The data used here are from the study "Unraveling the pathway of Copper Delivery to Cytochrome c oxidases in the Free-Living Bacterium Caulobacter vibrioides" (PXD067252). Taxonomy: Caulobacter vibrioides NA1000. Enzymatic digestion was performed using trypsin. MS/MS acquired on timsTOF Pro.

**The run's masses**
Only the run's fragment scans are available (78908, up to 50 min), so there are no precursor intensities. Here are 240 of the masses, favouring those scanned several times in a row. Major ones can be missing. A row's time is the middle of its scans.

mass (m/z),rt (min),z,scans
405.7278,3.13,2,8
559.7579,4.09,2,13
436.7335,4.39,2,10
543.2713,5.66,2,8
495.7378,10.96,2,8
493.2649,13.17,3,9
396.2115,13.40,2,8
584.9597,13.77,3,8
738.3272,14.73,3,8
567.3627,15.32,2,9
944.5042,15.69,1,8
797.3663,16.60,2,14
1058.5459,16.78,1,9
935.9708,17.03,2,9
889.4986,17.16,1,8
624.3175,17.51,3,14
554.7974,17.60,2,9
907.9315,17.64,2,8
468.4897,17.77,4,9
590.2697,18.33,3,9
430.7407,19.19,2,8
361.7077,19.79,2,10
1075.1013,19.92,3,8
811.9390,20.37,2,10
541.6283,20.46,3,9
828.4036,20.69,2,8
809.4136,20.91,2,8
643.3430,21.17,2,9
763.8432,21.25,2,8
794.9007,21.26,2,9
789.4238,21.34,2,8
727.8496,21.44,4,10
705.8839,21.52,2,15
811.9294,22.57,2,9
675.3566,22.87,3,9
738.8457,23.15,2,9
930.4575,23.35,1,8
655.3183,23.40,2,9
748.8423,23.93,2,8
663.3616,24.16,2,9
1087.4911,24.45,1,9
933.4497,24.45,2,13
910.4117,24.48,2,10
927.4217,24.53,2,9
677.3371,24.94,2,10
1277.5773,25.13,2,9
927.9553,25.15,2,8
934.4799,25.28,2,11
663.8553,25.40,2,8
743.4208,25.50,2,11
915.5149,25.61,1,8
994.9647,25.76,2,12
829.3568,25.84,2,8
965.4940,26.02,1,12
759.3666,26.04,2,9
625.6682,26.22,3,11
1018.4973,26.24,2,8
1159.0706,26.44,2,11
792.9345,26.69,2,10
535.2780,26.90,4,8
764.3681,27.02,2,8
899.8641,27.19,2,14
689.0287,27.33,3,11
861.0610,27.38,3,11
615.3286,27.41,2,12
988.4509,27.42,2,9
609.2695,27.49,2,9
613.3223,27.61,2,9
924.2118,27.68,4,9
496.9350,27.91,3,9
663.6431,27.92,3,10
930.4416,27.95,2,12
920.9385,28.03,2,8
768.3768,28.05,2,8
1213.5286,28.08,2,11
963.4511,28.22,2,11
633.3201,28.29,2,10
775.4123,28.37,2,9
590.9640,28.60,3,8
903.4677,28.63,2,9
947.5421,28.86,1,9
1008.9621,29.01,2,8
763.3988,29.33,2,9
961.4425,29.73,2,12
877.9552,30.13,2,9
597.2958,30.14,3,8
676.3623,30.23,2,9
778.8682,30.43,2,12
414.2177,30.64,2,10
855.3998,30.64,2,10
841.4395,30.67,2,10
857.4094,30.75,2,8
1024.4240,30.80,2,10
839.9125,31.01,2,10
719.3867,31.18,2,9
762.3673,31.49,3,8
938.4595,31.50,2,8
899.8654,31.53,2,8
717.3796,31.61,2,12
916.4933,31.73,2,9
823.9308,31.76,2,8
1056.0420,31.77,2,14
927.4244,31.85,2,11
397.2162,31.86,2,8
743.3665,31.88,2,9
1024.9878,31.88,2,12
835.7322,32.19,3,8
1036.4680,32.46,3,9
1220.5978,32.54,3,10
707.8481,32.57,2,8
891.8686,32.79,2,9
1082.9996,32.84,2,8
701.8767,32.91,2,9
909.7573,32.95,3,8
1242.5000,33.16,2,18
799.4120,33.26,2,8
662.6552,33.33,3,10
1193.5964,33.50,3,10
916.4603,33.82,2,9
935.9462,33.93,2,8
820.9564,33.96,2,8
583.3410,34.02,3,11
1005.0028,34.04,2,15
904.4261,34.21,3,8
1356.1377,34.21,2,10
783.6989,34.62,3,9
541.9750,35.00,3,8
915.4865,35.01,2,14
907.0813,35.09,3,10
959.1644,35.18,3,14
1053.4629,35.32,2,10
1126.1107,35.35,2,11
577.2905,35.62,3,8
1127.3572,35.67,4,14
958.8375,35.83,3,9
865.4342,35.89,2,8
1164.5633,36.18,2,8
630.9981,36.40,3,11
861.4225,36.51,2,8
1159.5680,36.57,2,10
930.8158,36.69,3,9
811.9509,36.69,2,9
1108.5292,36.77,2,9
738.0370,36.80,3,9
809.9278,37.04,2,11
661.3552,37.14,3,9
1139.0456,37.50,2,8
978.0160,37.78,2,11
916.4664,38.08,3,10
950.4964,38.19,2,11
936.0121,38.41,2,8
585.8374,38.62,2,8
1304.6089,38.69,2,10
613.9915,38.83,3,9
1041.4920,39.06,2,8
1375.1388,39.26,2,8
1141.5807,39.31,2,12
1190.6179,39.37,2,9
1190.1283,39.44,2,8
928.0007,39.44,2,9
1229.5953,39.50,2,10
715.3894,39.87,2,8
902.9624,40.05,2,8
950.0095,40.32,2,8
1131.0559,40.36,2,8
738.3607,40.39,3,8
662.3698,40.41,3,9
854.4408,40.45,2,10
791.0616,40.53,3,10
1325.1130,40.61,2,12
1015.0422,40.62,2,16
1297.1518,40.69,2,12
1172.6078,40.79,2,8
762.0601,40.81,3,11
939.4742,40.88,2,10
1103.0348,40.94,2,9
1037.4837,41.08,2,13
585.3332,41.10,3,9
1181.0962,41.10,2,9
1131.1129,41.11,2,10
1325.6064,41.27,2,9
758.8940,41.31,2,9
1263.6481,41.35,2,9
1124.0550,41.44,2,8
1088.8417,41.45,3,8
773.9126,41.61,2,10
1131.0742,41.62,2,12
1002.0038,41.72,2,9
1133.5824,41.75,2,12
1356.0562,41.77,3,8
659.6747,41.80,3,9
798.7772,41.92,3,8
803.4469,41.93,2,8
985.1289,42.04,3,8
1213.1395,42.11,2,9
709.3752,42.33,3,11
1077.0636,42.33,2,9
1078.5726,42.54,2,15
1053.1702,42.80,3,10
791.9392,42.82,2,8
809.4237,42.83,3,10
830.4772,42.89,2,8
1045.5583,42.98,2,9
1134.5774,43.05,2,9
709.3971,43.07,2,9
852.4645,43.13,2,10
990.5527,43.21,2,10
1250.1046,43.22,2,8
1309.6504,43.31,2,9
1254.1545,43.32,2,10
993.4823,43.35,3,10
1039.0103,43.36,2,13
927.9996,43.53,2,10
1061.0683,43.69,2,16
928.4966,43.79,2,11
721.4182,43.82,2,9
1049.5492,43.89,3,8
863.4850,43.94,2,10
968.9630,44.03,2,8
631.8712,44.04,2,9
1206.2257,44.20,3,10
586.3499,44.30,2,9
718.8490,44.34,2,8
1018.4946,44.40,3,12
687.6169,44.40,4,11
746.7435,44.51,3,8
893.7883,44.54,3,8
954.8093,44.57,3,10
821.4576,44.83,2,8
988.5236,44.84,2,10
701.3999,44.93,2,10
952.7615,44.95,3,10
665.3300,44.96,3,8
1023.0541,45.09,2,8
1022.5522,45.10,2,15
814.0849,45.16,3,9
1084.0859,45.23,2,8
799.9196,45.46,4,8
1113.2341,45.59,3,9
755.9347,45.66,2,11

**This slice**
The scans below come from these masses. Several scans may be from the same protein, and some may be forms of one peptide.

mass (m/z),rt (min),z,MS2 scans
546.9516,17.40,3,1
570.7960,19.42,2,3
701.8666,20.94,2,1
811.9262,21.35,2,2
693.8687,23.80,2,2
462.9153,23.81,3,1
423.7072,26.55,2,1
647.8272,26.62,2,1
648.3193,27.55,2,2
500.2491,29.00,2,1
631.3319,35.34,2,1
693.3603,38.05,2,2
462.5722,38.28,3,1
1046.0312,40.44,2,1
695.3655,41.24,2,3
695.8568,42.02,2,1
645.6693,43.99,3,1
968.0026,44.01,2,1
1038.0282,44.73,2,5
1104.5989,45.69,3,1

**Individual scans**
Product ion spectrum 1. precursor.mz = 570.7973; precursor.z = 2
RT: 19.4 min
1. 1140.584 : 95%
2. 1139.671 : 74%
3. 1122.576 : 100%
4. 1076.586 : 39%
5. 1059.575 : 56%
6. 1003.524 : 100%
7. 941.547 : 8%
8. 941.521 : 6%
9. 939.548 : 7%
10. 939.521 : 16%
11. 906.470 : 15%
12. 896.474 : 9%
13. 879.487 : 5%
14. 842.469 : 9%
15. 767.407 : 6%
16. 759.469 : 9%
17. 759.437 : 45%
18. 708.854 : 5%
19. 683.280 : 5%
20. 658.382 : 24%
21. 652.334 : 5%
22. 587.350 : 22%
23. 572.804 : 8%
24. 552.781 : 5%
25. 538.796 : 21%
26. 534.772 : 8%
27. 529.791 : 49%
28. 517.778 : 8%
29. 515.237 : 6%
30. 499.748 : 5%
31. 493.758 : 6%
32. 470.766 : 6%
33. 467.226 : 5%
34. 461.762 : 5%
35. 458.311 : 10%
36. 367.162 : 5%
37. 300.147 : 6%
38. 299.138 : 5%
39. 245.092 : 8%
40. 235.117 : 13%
Proposed peptide: HPM(+15.99)TAEVALR (prob. 0.99)
Matched peaks:
235.117 → b2
458.311 → y4
493.758 → y9-NH3²⁺
538.796 → prec-CH4SO²⁺
587.350 → y5
658.382 → y6
683.280 → b6
759.437 → y7
842.469 → y8-CH4SO
906.470 → y8
939.521 → y9-CH4SO
1003.524 → y9
1140.584 → prec

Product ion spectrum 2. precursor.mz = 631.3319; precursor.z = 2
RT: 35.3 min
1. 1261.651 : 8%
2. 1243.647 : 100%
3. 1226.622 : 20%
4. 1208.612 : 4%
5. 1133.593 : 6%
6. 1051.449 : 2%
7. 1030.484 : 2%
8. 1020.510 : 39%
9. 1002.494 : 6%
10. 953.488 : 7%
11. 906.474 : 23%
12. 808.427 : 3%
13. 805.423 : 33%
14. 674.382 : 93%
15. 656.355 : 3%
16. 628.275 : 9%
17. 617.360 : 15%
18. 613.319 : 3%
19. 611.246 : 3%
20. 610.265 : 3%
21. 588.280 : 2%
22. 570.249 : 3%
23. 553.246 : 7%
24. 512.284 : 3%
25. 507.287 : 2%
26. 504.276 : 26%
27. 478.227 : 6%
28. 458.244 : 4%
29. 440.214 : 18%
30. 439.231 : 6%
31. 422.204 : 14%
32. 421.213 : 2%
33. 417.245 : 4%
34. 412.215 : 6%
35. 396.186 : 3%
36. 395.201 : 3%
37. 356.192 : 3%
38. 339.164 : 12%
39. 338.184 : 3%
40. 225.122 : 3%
Proposed peptide: QLNTMGLSLER (prob. 0.99)
Matched peaks:
225.122 → b2-NH3
338.184 → b3-H2O
339.164 → b3-NH3
356.192 → b3
417.245 → y3
439.231 → b4-H2O
440.214 → b4-NH3
504.276 → y4
588.280 → b5
617.360 → y5
628.275 → b6-NH3
674.382 → y6
805.423 → y7
906.474 → y8
1002.494 → y9-H2O
1020.510 → y9
1133.593 → y10
1261.651 → prec

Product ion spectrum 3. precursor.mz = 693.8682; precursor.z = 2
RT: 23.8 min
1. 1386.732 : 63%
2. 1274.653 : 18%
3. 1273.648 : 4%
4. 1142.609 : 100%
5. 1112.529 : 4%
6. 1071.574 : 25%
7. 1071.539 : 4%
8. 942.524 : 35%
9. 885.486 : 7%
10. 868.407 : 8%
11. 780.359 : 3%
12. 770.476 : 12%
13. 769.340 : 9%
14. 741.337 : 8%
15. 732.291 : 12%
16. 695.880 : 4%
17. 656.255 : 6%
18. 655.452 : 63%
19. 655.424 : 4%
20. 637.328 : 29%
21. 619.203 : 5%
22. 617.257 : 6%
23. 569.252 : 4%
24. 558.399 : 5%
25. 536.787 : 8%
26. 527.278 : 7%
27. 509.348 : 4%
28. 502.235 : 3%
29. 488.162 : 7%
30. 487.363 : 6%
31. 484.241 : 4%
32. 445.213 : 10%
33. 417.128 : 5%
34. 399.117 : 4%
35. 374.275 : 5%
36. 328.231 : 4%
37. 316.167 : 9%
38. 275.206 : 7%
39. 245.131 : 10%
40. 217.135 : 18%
Proposed peptide: IMAEGDDPALVKK (prob. 0.99)
Matched peaks:
217.135 → a2
245.131 → b2
275.206 → y2
316.167 → b3
328.231 → y6²⁺
374.275 → y3
417.128 → int. EGDD
445.213 → b4
487.363 → y4
502.235 → b5
509.348 → int. PALVK
527.278 → y10-H2O²⁺
558.399 → y5
617.257 → b6
637.328 → y12²⁺
655.452 → y6
732.291 → b7
770.476 → y7
942.524 → y9
1071.574 → y10
1112.529 → b11
1142.609 → y11
1273.648 → y12
1386.732 → prec

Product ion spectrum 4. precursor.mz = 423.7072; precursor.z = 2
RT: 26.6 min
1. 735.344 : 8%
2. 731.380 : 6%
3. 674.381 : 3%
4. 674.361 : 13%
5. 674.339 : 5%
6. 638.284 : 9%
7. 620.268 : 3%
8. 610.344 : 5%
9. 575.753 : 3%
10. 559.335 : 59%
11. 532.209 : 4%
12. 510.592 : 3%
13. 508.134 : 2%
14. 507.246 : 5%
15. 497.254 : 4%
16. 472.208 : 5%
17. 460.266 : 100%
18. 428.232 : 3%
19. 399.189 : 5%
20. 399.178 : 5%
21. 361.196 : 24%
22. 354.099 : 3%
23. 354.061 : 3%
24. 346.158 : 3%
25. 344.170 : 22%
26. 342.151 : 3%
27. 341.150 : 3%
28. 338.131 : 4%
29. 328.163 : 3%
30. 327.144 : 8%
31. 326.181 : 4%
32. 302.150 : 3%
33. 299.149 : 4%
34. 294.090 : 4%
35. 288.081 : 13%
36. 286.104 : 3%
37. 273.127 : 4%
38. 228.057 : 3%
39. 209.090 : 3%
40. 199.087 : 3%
Proposed peptide: DGDVVWR (prob. 0.99)
Matched peaks:
288.081 → b3
344.170 → y2-NH3
361.196 → y2
460.266 → y3
559.335 → y4
674.361 → y5
731.380 → y6

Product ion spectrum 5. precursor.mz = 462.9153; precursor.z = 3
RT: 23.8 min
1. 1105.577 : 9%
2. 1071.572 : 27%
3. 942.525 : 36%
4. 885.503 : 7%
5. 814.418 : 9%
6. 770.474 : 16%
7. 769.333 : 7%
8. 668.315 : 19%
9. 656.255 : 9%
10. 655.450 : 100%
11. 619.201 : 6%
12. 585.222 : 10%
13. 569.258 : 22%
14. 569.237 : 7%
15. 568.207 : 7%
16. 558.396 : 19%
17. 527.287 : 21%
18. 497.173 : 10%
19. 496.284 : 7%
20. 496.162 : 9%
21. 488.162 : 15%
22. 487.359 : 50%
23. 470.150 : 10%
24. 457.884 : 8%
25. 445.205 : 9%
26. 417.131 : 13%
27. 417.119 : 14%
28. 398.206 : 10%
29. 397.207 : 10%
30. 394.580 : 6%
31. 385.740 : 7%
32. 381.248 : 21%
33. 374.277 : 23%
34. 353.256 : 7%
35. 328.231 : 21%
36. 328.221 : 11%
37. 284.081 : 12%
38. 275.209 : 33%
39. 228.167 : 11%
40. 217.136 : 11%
Same neutral mass as scan 3, at another charge and at about the same time. Recurring here: scan 3's y3, y4, y5, y6, y6²⁺, y7, y9 and y10.
Proposed peptide: IMAEGDDPALVKK (prob. 0.99)
Matched peaks:
217.136 → a2
275.209 → y2
328.231 → y6²⁺
374.277 → y3
381.248 → int. PALV
385.740 → y7²⁺
397.207 → int. DPAL
445.205 → b4
487.359 → y4
527.287 → y10-H2O²⁺
558.396 → y5
655.450 → y6
770.474 → y7
885.503 → y8
942.525 → y9
1071.572 → y10

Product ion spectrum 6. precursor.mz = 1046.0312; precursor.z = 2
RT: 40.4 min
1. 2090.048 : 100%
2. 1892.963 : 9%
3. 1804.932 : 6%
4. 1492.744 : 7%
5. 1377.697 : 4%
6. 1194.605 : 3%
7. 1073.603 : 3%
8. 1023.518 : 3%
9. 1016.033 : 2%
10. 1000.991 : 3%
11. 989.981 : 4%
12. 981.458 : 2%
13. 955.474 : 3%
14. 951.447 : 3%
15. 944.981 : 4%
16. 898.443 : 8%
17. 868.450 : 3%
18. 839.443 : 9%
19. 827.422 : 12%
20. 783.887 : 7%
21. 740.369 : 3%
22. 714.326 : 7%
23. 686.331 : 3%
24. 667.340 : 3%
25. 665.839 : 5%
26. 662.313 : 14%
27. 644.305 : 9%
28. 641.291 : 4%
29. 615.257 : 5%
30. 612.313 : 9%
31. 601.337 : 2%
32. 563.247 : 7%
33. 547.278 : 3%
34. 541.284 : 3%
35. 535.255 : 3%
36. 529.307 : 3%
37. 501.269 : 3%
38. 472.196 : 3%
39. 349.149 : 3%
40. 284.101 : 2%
Proposed peptide: AQSPC(+57.02)AVLAGPYNM(+15.99)ILVDR (prob. 0.90)
Matched peaks:
615.257 → b6
686.331 → a7
714.326 → b7
827.422 → b8
898.443 → b9
955.474 → b10
1377.697 → y12
1804.932 → y16

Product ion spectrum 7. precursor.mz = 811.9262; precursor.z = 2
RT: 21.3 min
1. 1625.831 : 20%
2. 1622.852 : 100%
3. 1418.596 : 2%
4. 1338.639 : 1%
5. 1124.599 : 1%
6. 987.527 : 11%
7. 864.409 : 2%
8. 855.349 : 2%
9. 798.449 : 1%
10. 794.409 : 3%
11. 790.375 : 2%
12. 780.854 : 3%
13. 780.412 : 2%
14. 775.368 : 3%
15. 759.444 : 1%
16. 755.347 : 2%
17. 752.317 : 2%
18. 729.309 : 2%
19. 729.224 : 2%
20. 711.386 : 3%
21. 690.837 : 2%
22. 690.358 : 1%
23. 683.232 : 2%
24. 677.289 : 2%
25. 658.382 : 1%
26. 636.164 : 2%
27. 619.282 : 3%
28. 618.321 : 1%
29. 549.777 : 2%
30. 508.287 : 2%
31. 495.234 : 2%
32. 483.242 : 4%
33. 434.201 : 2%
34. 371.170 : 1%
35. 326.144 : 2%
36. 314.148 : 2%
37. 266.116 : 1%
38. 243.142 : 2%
Proposed peptide: GQANKHPMTAEVALR (prob. 0.90)
Matched peaks:
371.170 → b4
483.242 → b9²⁺
618.321 → b6-H2O
658.382 → y6
759.444 → y7
864.409 → b8
987.527 → y9
1124.599 → y10
1622.852 → prec

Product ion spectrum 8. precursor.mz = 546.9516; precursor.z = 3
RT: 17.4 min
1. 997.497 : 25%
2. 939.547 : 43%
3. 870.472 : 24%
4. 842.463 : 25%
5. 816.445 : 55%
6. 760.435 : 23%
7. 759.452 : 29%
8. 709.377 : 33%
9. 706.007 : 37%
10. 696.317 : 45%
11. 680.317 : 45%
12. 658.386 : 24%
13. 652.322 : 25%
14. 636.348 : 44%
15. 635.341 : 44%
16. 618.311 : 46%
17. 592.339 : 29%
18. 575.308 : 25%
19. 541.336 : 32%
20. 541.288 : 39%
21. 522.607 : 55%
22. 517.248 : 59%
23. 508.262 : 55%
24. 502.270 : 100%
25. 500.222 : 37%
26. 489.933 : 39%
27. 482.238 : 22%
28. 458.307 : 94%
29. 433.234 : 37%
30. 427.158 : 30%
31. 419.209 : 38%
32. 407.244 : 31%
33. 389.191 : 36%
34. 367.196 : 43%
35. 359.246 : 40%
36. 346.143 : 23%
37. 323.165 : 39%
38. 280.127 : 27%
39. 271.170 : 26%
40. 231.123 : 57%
Against scan 1, the neutral mass is about 498.25 Da heavier. Shared peaks include scan 1's y4, y6 and y7.
Proposed peptide: GQANKHPM(+15.99)TAEVALR (prob. 0.90)
Matched peaks:
346.143 → int. PM(+15.99)T
359.246 → y3
367.196 → b7²⁺
458.307 → y4
482.238 → b5-NH3
502.270 → y9²⁺
541.288 → prec-NH3³⁺
618.311 → b6-H2O
658.386 → y6
759.452 → y7

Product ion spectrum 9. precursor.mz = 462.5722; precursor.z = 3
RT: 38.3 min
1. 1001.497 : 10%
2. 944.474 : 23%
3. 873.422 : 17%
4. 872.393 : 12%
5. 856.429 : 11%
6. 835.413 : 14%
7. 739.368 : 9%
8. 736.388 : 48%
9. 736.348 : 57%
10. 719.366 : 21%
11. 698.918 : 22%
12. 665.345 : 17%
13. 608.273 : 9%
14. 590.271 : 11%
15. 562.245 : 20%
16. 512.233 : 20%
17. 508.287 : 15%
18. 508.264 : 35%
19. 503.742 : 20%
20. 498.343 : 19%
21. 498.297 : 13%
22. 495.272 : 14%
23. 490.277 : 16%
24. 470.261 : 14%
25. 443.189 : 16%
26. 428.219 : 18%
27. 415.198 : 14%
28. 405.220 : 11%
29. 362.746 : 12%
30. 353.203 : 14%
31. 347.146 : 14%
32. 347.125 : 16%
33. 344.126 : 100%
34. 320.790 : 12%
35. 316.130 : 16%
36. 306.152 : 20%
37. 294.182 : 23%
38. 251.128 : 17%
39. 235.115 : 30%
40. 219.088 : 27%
Proposed peptide: AWLAAHPMDVFK (prob. 0.90)
Matched peaks:
294.182 → y2
353.203 → b3-H2O
428.219 → y7-H2O²⁺
495.272 → b5-H2O
508.264 → y9²⁺
873.422 → y7
944.474 → y8

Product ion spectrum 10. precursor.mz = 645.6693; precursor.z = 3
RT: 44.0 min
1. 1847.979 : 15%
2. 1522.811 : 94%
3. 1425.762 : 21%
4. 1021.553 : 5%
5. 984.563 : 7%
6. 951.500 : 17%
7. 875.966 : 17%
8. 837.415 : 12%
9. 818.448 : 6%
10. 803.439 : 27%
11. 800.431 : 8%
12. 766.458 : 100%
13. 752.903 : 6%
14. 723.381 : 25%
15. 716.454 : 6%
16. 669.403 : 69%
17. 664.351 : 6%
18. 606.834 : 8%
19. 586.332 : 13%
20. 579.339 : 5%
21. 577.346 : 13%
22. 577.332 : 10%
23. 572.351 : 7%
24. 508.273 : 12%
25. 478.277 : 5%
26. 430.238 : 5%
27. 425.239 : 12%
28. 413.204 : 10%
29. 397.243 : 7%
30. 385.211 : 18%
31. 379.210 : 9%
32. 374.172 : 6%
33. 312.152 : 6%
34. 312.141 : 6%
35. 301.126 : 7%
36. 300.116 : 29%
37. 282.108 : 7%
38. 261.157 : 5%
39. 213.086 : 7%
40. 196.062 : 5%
Proposed peptide: SPDLPVDIFLDHGVTGPR (prob. 0.99)
Matched peaks:
213.086 → int. PD
282.108 → b3-H2O
300.116 → b3
385.211 → a4
413.204 → b4
425.239 → int. DLPV
430.238 → y4
586.332 → y6
723.381 → y7
752.903 → y14-H2O²⁺
818.448 → y15²⁺
875.966 → y16²⁺
951.500 → y9
1425.762 → y13
1522.811 → y14
1847.979 → y17
Probably mixed in: HQIVVPEFAFPPGGLGIR (3+), giving b3 379.210, b4 478.277, y6 572.351, b5 577.346, y7 669.403, y8 766.458, b7 803.439, y10 984.563, b9 1021.553

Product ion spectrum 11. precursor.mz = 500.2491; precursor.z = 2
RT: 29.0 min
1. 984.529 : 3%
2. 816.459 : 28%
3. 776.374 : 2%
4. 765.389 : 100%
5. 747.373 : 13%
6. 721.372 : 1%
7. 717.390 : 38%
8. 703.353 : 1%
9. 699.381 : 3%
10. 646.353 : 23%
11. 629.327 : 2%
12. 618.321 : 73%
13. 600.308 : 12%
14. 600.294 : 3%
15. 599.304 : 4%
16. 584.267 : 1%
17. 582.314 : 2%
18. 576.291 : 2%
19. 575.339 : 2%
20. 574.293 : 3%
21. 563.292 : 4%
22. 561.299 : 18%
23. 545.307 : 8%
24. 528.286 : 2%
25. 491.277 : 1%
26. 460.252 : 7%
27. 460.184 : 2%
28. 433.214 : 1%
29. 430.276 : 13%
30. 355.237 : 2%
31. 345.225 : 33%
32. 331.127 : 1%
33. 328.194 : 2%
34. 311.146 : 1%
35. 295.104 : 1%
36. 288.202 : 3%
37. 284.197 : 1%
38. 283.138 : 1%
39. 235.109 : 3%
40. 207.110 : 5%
Proposed peptide: AYFGTDGIR (prob. 0.99)
Matched peaks:
207.110 → a2
235.109 → b2
288.202 → y2
331.127 → int. GTDG
345.225 → y3
460.252 → y4
561.299 → y5
600.308 → y6-H2O
618.321 → y6
747.373 → y7-H2O
765.389 → y7

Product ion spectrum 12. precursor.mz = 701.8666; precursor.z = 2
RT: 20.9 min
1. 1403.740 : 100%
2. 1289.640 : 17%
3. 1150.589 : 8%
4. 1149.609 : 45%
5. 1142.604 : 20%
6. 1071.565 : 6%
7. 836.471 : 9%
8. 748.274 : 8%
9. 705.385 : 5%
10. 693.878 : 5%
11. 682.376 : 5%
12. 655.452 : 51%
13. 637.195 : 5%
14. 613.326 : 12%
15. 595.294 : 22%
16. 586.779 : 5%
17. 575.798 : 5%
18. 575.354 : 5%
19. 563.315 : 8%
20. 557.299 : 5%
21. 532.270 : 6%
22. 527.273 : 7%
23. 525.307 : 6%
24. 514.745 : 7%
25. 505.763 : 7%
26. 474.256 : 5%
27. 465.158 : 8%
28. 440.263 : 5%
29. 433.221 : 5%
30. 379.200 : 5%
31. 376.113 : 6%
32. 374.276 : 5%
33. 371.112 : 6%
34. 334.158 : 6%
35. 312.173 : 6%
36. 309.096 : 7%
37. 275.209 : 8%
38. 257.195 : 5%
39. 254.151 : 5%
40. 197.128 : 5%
Against scan 5, the neutral mass is about 15.99 Da heavier. Recurring here: that scan's y2, y3, y6 and y10.
Proposed peptide: IM(+15.99)AEGDDPALVKK (prob. 0.99)
Matched peaks:
197.128 → b2-CH4SO
257.195 → y2-H2O
275.209 → y2
374.276 → y3
655.452 → y6
748.274 → b7
1071.565 → y10
1142.604 → y11
1289.640 → y12

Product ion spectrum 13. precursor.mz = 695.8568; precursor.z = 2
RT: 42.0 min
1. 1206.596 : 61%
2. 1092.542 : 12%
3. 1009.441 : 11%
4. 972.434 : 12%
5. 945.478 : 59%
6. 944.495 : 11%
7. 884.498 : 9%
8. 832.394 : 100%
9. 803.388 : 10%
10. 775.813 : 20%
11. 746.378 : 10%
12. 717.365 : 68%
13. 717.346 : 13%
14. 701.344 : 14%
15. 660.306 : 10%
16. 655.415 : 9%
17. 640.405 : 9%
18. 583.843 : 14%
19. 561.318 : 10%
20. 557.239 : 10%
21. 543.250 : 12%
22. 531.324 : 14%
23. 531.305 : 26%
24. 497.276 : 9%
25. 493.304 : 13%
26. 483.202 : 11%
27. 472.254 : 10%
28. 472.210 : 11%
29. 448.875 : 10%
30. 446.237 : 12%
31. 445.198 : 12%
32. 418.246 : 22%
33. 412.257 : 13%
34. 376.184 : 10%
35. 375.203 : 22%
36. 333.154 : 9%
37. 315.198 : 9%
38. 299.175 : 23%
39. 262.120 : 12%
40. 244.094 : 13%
Proposed peptide: IANFIN(+0.98)GELWGR (prob. 0.99)
Matched peaks:
262.120 → int. NF
299.175 → b3
333.154 → int. ANF
375.203 → int. NFI
376.184 → int. FIN(+0.98)
418.246 → a4
446.237 → b4
531.305 → y4
717.365 → y6
832.394 → y7
945.478 → y8
1092.542 → y9
1206.596 → y10

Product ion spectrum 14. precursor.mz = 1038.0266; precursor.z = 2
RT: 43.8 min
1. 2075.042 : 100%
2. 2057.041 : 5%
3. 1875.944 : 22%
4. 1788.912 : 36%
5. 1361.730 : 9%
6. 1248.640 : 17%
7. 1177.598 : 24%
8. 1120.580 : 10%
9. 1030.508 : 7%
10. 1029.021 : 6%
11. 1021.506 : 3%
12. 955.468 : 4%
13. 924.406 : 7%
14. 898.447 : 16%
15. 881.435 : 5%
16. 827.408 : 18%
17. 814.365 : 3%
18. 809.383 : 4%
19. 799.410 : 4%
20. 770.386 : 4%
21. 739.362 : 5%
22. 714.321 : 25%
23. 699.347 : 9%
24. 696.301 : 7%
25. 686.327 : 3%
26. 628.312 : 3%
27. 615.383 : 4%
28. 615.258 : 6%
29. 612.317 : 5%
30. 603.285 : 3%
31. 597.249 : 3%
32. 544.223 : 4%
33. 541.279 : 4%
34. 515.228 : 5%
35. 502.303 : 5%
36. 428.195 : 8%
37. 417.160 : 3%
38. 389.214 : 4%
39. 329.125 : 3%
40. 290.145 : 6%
Against scan 6, the neutral mass is about 16.01 Da lighter. Recurring here: scan 6's b6, b7, b8, b9 and b10. Shifted by that mass: scan 6's y16 to 1788.912.
Proposed peptide: AQSPC(+57.02)AVLAGPYNMILVDR (prob. 0.99)
Matched peaks:
290.145 → y2
389.214 → y3
428.195 → int. PC(+57.02)AV
502.303 → y4
541.279 → int. PC(+57.02)AVL
544.223 → b5
597.249 → b6-H2O
612.317 → int. PC(+57.02)AVLA
615.258 → b6
615.383 → y5
686.327 → a7
714.321 → b7
799.410 → a8
827.408 → b8
898.447 → b9
955.468 → b10
1029.021 → prec-H2O²⁺
1120.580 → y9
1177.598 → y10
1248.640 → y11
1361.730 → y12
1788.912 → y16
1875.944 → y17
2075.042 → prec

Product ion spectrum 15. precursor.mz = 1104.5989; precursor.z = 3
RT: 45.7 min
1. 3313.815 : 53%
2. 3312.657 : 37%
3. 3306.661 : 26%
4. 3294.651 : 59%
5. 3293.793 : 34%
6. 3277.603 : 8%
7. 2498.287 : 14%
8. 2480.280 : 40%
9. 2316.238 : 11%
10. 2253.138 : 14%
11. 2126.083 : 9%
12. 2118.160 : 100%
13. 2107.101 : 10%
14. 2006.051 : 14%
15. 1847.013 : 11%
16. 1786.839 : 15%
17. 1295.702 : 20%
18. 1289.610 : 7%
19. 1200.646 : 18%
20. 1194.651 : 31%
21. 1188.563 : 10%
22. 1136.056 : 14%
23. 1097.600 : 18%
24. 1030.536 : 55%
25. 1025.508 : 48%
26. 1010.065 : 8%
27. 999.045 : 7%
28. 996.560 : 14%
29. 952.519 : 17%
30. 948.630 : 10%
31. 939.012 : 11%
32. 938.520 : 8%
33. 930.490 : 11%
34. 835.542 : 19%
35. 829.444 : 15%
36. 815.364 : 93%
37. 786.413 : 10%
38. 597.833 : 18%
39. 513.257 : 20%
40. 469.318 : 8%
Proposed peptide: KPAPLVLMVEQETPALEGLTPTPLPAEISNR (prob. 0.90)
Matched peaks:
597.833 → y11²⁺
786.413 → y7
938.520 → y18²⁺
952.519 → b18²⁺
996.560 → y9
1097.600 → y10
1194.651 → y11
1295.702 → y12
1847.013 → b17
2118.160 → b20
2316.238 → b22

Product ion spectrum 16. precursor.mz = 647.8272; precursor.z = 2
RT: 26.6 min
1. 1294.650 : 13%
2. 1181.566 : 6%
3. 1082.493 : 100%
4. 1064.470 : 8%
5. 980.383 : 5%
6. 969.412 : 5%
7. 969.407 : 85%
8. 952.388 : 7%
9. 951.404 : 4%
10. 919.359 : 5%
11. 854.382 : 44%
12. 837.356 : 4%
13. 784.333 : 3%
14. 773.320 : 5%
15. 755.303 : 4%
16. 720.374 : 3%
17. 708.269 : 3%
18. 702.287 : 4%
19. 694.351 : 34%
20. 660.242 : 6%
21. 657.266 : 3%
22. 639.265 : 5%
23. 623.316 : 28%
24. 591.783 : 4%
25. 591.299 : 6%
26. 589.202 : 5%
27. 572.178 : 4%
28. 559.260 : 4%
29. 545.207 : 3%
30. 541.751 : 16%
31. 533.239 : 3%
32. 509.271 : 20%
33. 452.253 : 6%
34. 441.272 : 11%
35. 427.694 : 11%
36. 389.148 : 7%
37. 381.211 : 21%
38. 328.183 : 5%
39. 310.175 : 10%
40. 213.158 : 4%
Proposed peptide: IVIDC(+57.02)ANGAAYK (prob. 0.99)
Matched peaks:
213.158 → b2
310.175 → y2
381.211 → y3
389.148 → int. IDC(+57.02)
427.694 → y8²⁺
441.272 → b4
452.253 → y4
509.271 → y5
533.239 → y10-NH3²⁺
541.751 → y10²⁺
623.316 → y6
694.351 → y7
837.356 → y8-NH3
854.382 → y8
951.404 → y9-H2O
952.388 → y9-NH3
969.412 → y9
1064.470 → y10-H2O
1082.493 → y10
1181.566 → y11
1294.650 → prec

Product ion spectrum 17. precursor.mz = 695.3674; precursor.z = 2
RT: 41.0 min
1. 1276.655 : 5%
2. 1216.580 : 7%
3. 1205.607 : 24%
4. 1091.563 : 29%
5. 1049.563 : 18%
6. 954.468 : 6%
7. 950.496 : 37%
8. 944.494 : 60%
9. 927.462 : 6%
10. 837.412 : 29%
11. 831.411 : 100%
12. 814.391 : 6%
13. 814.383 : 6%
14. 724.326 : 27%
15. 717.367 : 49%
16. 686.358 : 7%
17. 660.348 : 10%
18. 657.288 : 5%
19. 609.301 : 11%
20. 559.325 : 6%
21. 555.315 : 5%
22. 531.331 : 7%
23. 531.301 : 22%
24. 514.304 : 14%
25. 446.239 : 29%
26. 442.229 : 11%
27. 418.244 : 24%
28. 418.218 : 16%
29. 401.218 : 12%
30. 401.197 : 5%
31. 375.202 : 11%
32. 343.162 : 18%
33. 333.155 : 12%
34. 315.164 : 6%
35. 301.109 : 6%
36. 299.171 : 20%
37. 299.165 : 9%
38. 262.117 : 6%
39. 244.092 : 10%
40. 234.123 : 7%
Relative to scan 13, this peptide measures about 0.98 Da lighter. The peaks in common include scan 13's b3, b4, y4 and y6. Moved by the same mass: scan 13's y7 to 831.411, y8 to 944.494, y9 to 1091.563, y10 to 1205.607.
Proposed peptide: IANFINGELWGR (prob. 0.99)
Matched peaks:
234.123 → int. NF-CO
262.117 → int. NF
299.171 → b3
333.155 → int. ANF
375.202 → int. NFI
401.197 → y3-NH3
418.218 → y3
418.244 → a4
446.239 → b4
531.301 → y4
531.331 → a5
559.325 → b5
660.348 → y5
686.358 → prec-H2O²⁺
717.367 → y6
814.383 → y7-NH3
831.411 → y7
927.462 → y8-NH3
944.494 → y8
1091.563 → y9
1205.607 → y10
Probably mixed in: GGEVVLIDEFTGR (2+), giving b3 244.092, b4 343.162, b5 442.229, b6 555.315, y5 609.301, y6 724.326, y7 837.412, y8 950.496, y9 1049.563

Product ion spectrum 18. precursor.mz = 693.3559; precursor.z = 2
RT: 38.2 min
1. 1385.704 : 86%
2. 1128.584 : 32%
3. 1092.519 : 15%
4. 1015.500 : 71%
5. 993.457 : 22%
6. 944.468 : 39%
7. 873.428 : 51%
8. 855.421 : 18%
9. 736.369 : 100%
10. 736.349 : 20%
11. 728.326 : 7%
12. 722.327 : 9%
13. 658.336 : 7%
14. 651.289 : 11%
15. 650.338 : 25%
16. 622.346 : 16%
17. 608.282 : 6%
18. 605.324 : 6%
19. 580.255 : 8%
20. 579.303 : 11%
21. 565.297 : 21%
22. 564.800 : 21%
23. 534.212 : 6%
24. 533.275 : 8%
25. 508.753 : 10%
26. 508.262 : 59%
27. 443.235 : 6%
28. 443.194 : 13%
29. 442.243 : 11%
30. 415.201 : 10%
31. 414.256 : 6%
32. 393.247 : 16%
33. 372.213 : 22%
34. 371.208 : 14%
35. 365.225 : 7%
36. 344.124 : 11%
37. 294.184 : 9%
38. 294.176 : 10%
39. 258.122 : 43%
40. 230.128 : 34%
Same neutral mass as scan 9, in a different charge state and at about the same time. Shared peaks include scan 9's y2, y7, y8 and y9²⁺.
Proposed peptide: AWLAAHPMDVFK (prob. 0.99)
Matched peaks:
230.128 → a2
258.122 → b2
294.184 → y2
344.124 → int. PMD
371.208 → b3
393.247 → y3
442.243 → b4
443.194 → int. PMDV
508.262 → y9²⁺
564.800 → y10²⁺
565.297 → y10²⁺ 13C
622.346 → a6
650.338 → b6
736.369 → y6
855.421 → y7-H2O
873.428 → y7
944.468 → y8
993.457 → b9
1015.500 → y9
1092.519 → b10
1128.584 → y10
1385.704 → prec

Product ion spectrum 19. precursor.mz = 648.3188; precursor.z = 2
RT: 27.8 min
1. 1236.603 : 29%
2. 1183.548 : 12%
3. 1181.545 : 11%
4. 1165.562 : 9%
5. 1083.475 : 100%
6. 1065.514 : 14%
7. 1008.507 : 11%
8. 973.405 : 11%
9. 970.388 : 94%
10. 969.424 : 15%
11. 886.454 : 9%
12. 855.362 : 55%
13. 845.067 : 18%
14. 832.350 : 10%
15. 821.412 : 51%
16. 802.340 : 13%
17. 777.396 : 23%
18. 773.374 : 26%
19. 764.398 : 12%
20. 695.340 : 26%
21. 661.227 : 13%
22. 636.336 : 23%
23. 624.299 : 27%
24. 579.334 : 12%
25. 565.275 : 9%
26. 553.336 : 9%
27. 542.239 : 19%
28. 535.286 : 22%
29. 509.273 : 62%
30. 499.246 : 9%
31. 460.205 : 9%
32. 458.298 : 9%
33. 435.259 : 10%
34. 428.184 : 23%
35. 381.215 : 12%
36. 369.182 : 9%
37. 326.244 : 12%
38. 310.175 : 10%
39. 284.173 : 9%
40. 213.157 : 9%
Relative to scan 16, the neutral mass is about 0.98 Da heavier. Recurring here: scan 16's b2, y2, y3 and y5. Shifted by that mass, divided by the ion's charge: that scan's y6 to 624.299, y7 to 695.340, y8 to 855.362, y8²⁺ to 428.184, y9 to 970.388.
Proposed peptide: IVIDC(+57.02)AN(+0.98)GAAYK (prob. 0.99)
Matched peaks:
213.157 → b2
310.175 → y2
326.244 → b3
381.215 → y3
428.184 → y8²⁺
509.273 → y5
542.239 → y10²⁺
624.299 → y6
695.340 → y7
855.362 → y8
969.424 → b10-NH3
970.388 → y9
1083.475 → y10

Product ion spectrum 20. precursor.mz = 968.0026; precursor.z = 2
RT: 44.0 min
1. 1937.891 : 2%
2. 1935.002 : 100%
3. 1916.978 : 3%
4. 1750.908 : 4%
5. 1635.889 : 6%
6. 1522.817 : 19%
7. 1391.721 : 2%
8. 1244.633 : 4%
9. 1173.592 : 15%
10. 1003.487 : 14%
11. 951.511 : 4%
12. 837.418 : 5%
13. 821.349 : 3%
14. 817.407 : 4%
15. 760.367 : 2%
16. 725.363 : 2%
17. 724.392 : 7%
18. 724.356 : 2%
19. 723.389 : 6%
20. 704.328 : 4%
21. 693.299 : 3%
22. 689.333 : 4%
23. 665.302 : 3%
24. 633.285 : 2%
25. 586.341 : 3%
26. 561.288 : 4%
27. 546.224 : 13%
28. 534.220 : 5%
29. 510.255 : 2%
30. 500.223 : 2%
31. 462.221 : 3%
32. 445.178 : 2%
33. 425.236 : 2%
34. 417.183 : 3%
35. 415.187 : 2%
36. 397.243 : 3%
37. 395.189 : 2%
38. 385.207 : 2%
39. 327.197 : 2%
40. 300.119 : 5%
Same neutral mass as scan 10, at another charge and at about the same time. Shared peaks include scan 10's b3, y6, y7, y9 and y14.
Proposed peptide: SPDLPVDIFLDHGVTGPR (prob. 0.90)
Matched peaks:
300.119 → b3
395.189 → b4-H2O
510.255 → b5
586.341 → y6
723.389 → y7
724.356 → b7
951.511 → y9
1522.817 → y14
1635.889 → y15
1750.908 → y16
1935.002 → prec
Probably mixed in: MVDAEFAGIWQQVEADK (2+), giving b4 417.183, y4 462.221, b5 546.224, y5 561.288, y7 817.407, b8 821.349, y8 1003.487, y10 1173.592, y11 1244.633

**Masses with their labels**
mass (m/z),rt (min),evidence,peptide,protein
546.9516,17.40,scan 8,GQANKHPM(+15.99)TAEVALR,glmM
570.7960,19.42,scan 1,HPM(+15.99)TAEVALR,glmM
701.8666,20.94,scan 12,IM(+15.99)AEGDDPALVKK,glmM
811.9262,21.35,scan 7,GQANKHPMTAEVALR,glmM
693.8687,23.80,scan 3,IMAEGDDPALVKK,glmM
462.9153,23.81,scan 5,IMAEGDDPALVKK,glmM
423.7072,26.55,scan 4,DGDVVWR,surF1
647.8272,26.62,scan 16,IVIDC(+57.02)ANGAAYK,glmM
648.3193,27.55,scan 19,IVIDC(+57.02)AN(+0.98)GAAYK,glmM
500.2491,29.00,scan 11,AYFGTDGIR,glmM
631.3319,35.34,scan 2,QLNTMGLSLER,glmM
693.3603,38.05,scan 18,AWLAAHPMDVFK,lgt
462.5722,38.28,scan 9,AWLAAHPMDVFK,lgt
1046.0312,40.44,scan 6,AQSPC(+57.02)AVLAGPYNM(+15.99)ILVDR,surF1
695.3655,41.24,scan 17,IANFINGELWGR,lgt
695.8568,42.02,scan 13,IANFIN(+0.98)GELWGR,lgt
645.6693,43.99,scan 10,SPDLPVDIFLDHGVTGPR,potA
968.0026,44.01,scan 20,SPDLPVDIFLDHGVTGPR,potA
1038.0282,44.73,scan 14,AQSPC(+57.02)AVLAGPYNMILVDR,surF1
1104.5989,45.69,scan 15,KPAPLVLMVEQETPALEGLTPTPLPAEISNR,surF1

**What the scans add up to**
- Scans 1, 2, 3, 5, 7, 8, 11, 12, 16 and 19: 6 peptides of Phosphoglucosamine mutase (glmM, B8GXK7). These scans cover residues 5-28, 181-192, 298-308 and 424-436 of its 448 residues.
- Scans 4, 6, 14 and 15: 3 peptides of SURF1-like protein (surF1, A0A0H3CD96). These scans cover residues 96-121 and 169-199 of its 228 residues.
- Scans 9, 13, 17 and 18: 2 peptides of Phosphatidylglycerol--prolipoprotein diacylglyceryl transferase (lgt, B8GZV6). These scans cover residues 96-107 and 157-168 of its 302 residues.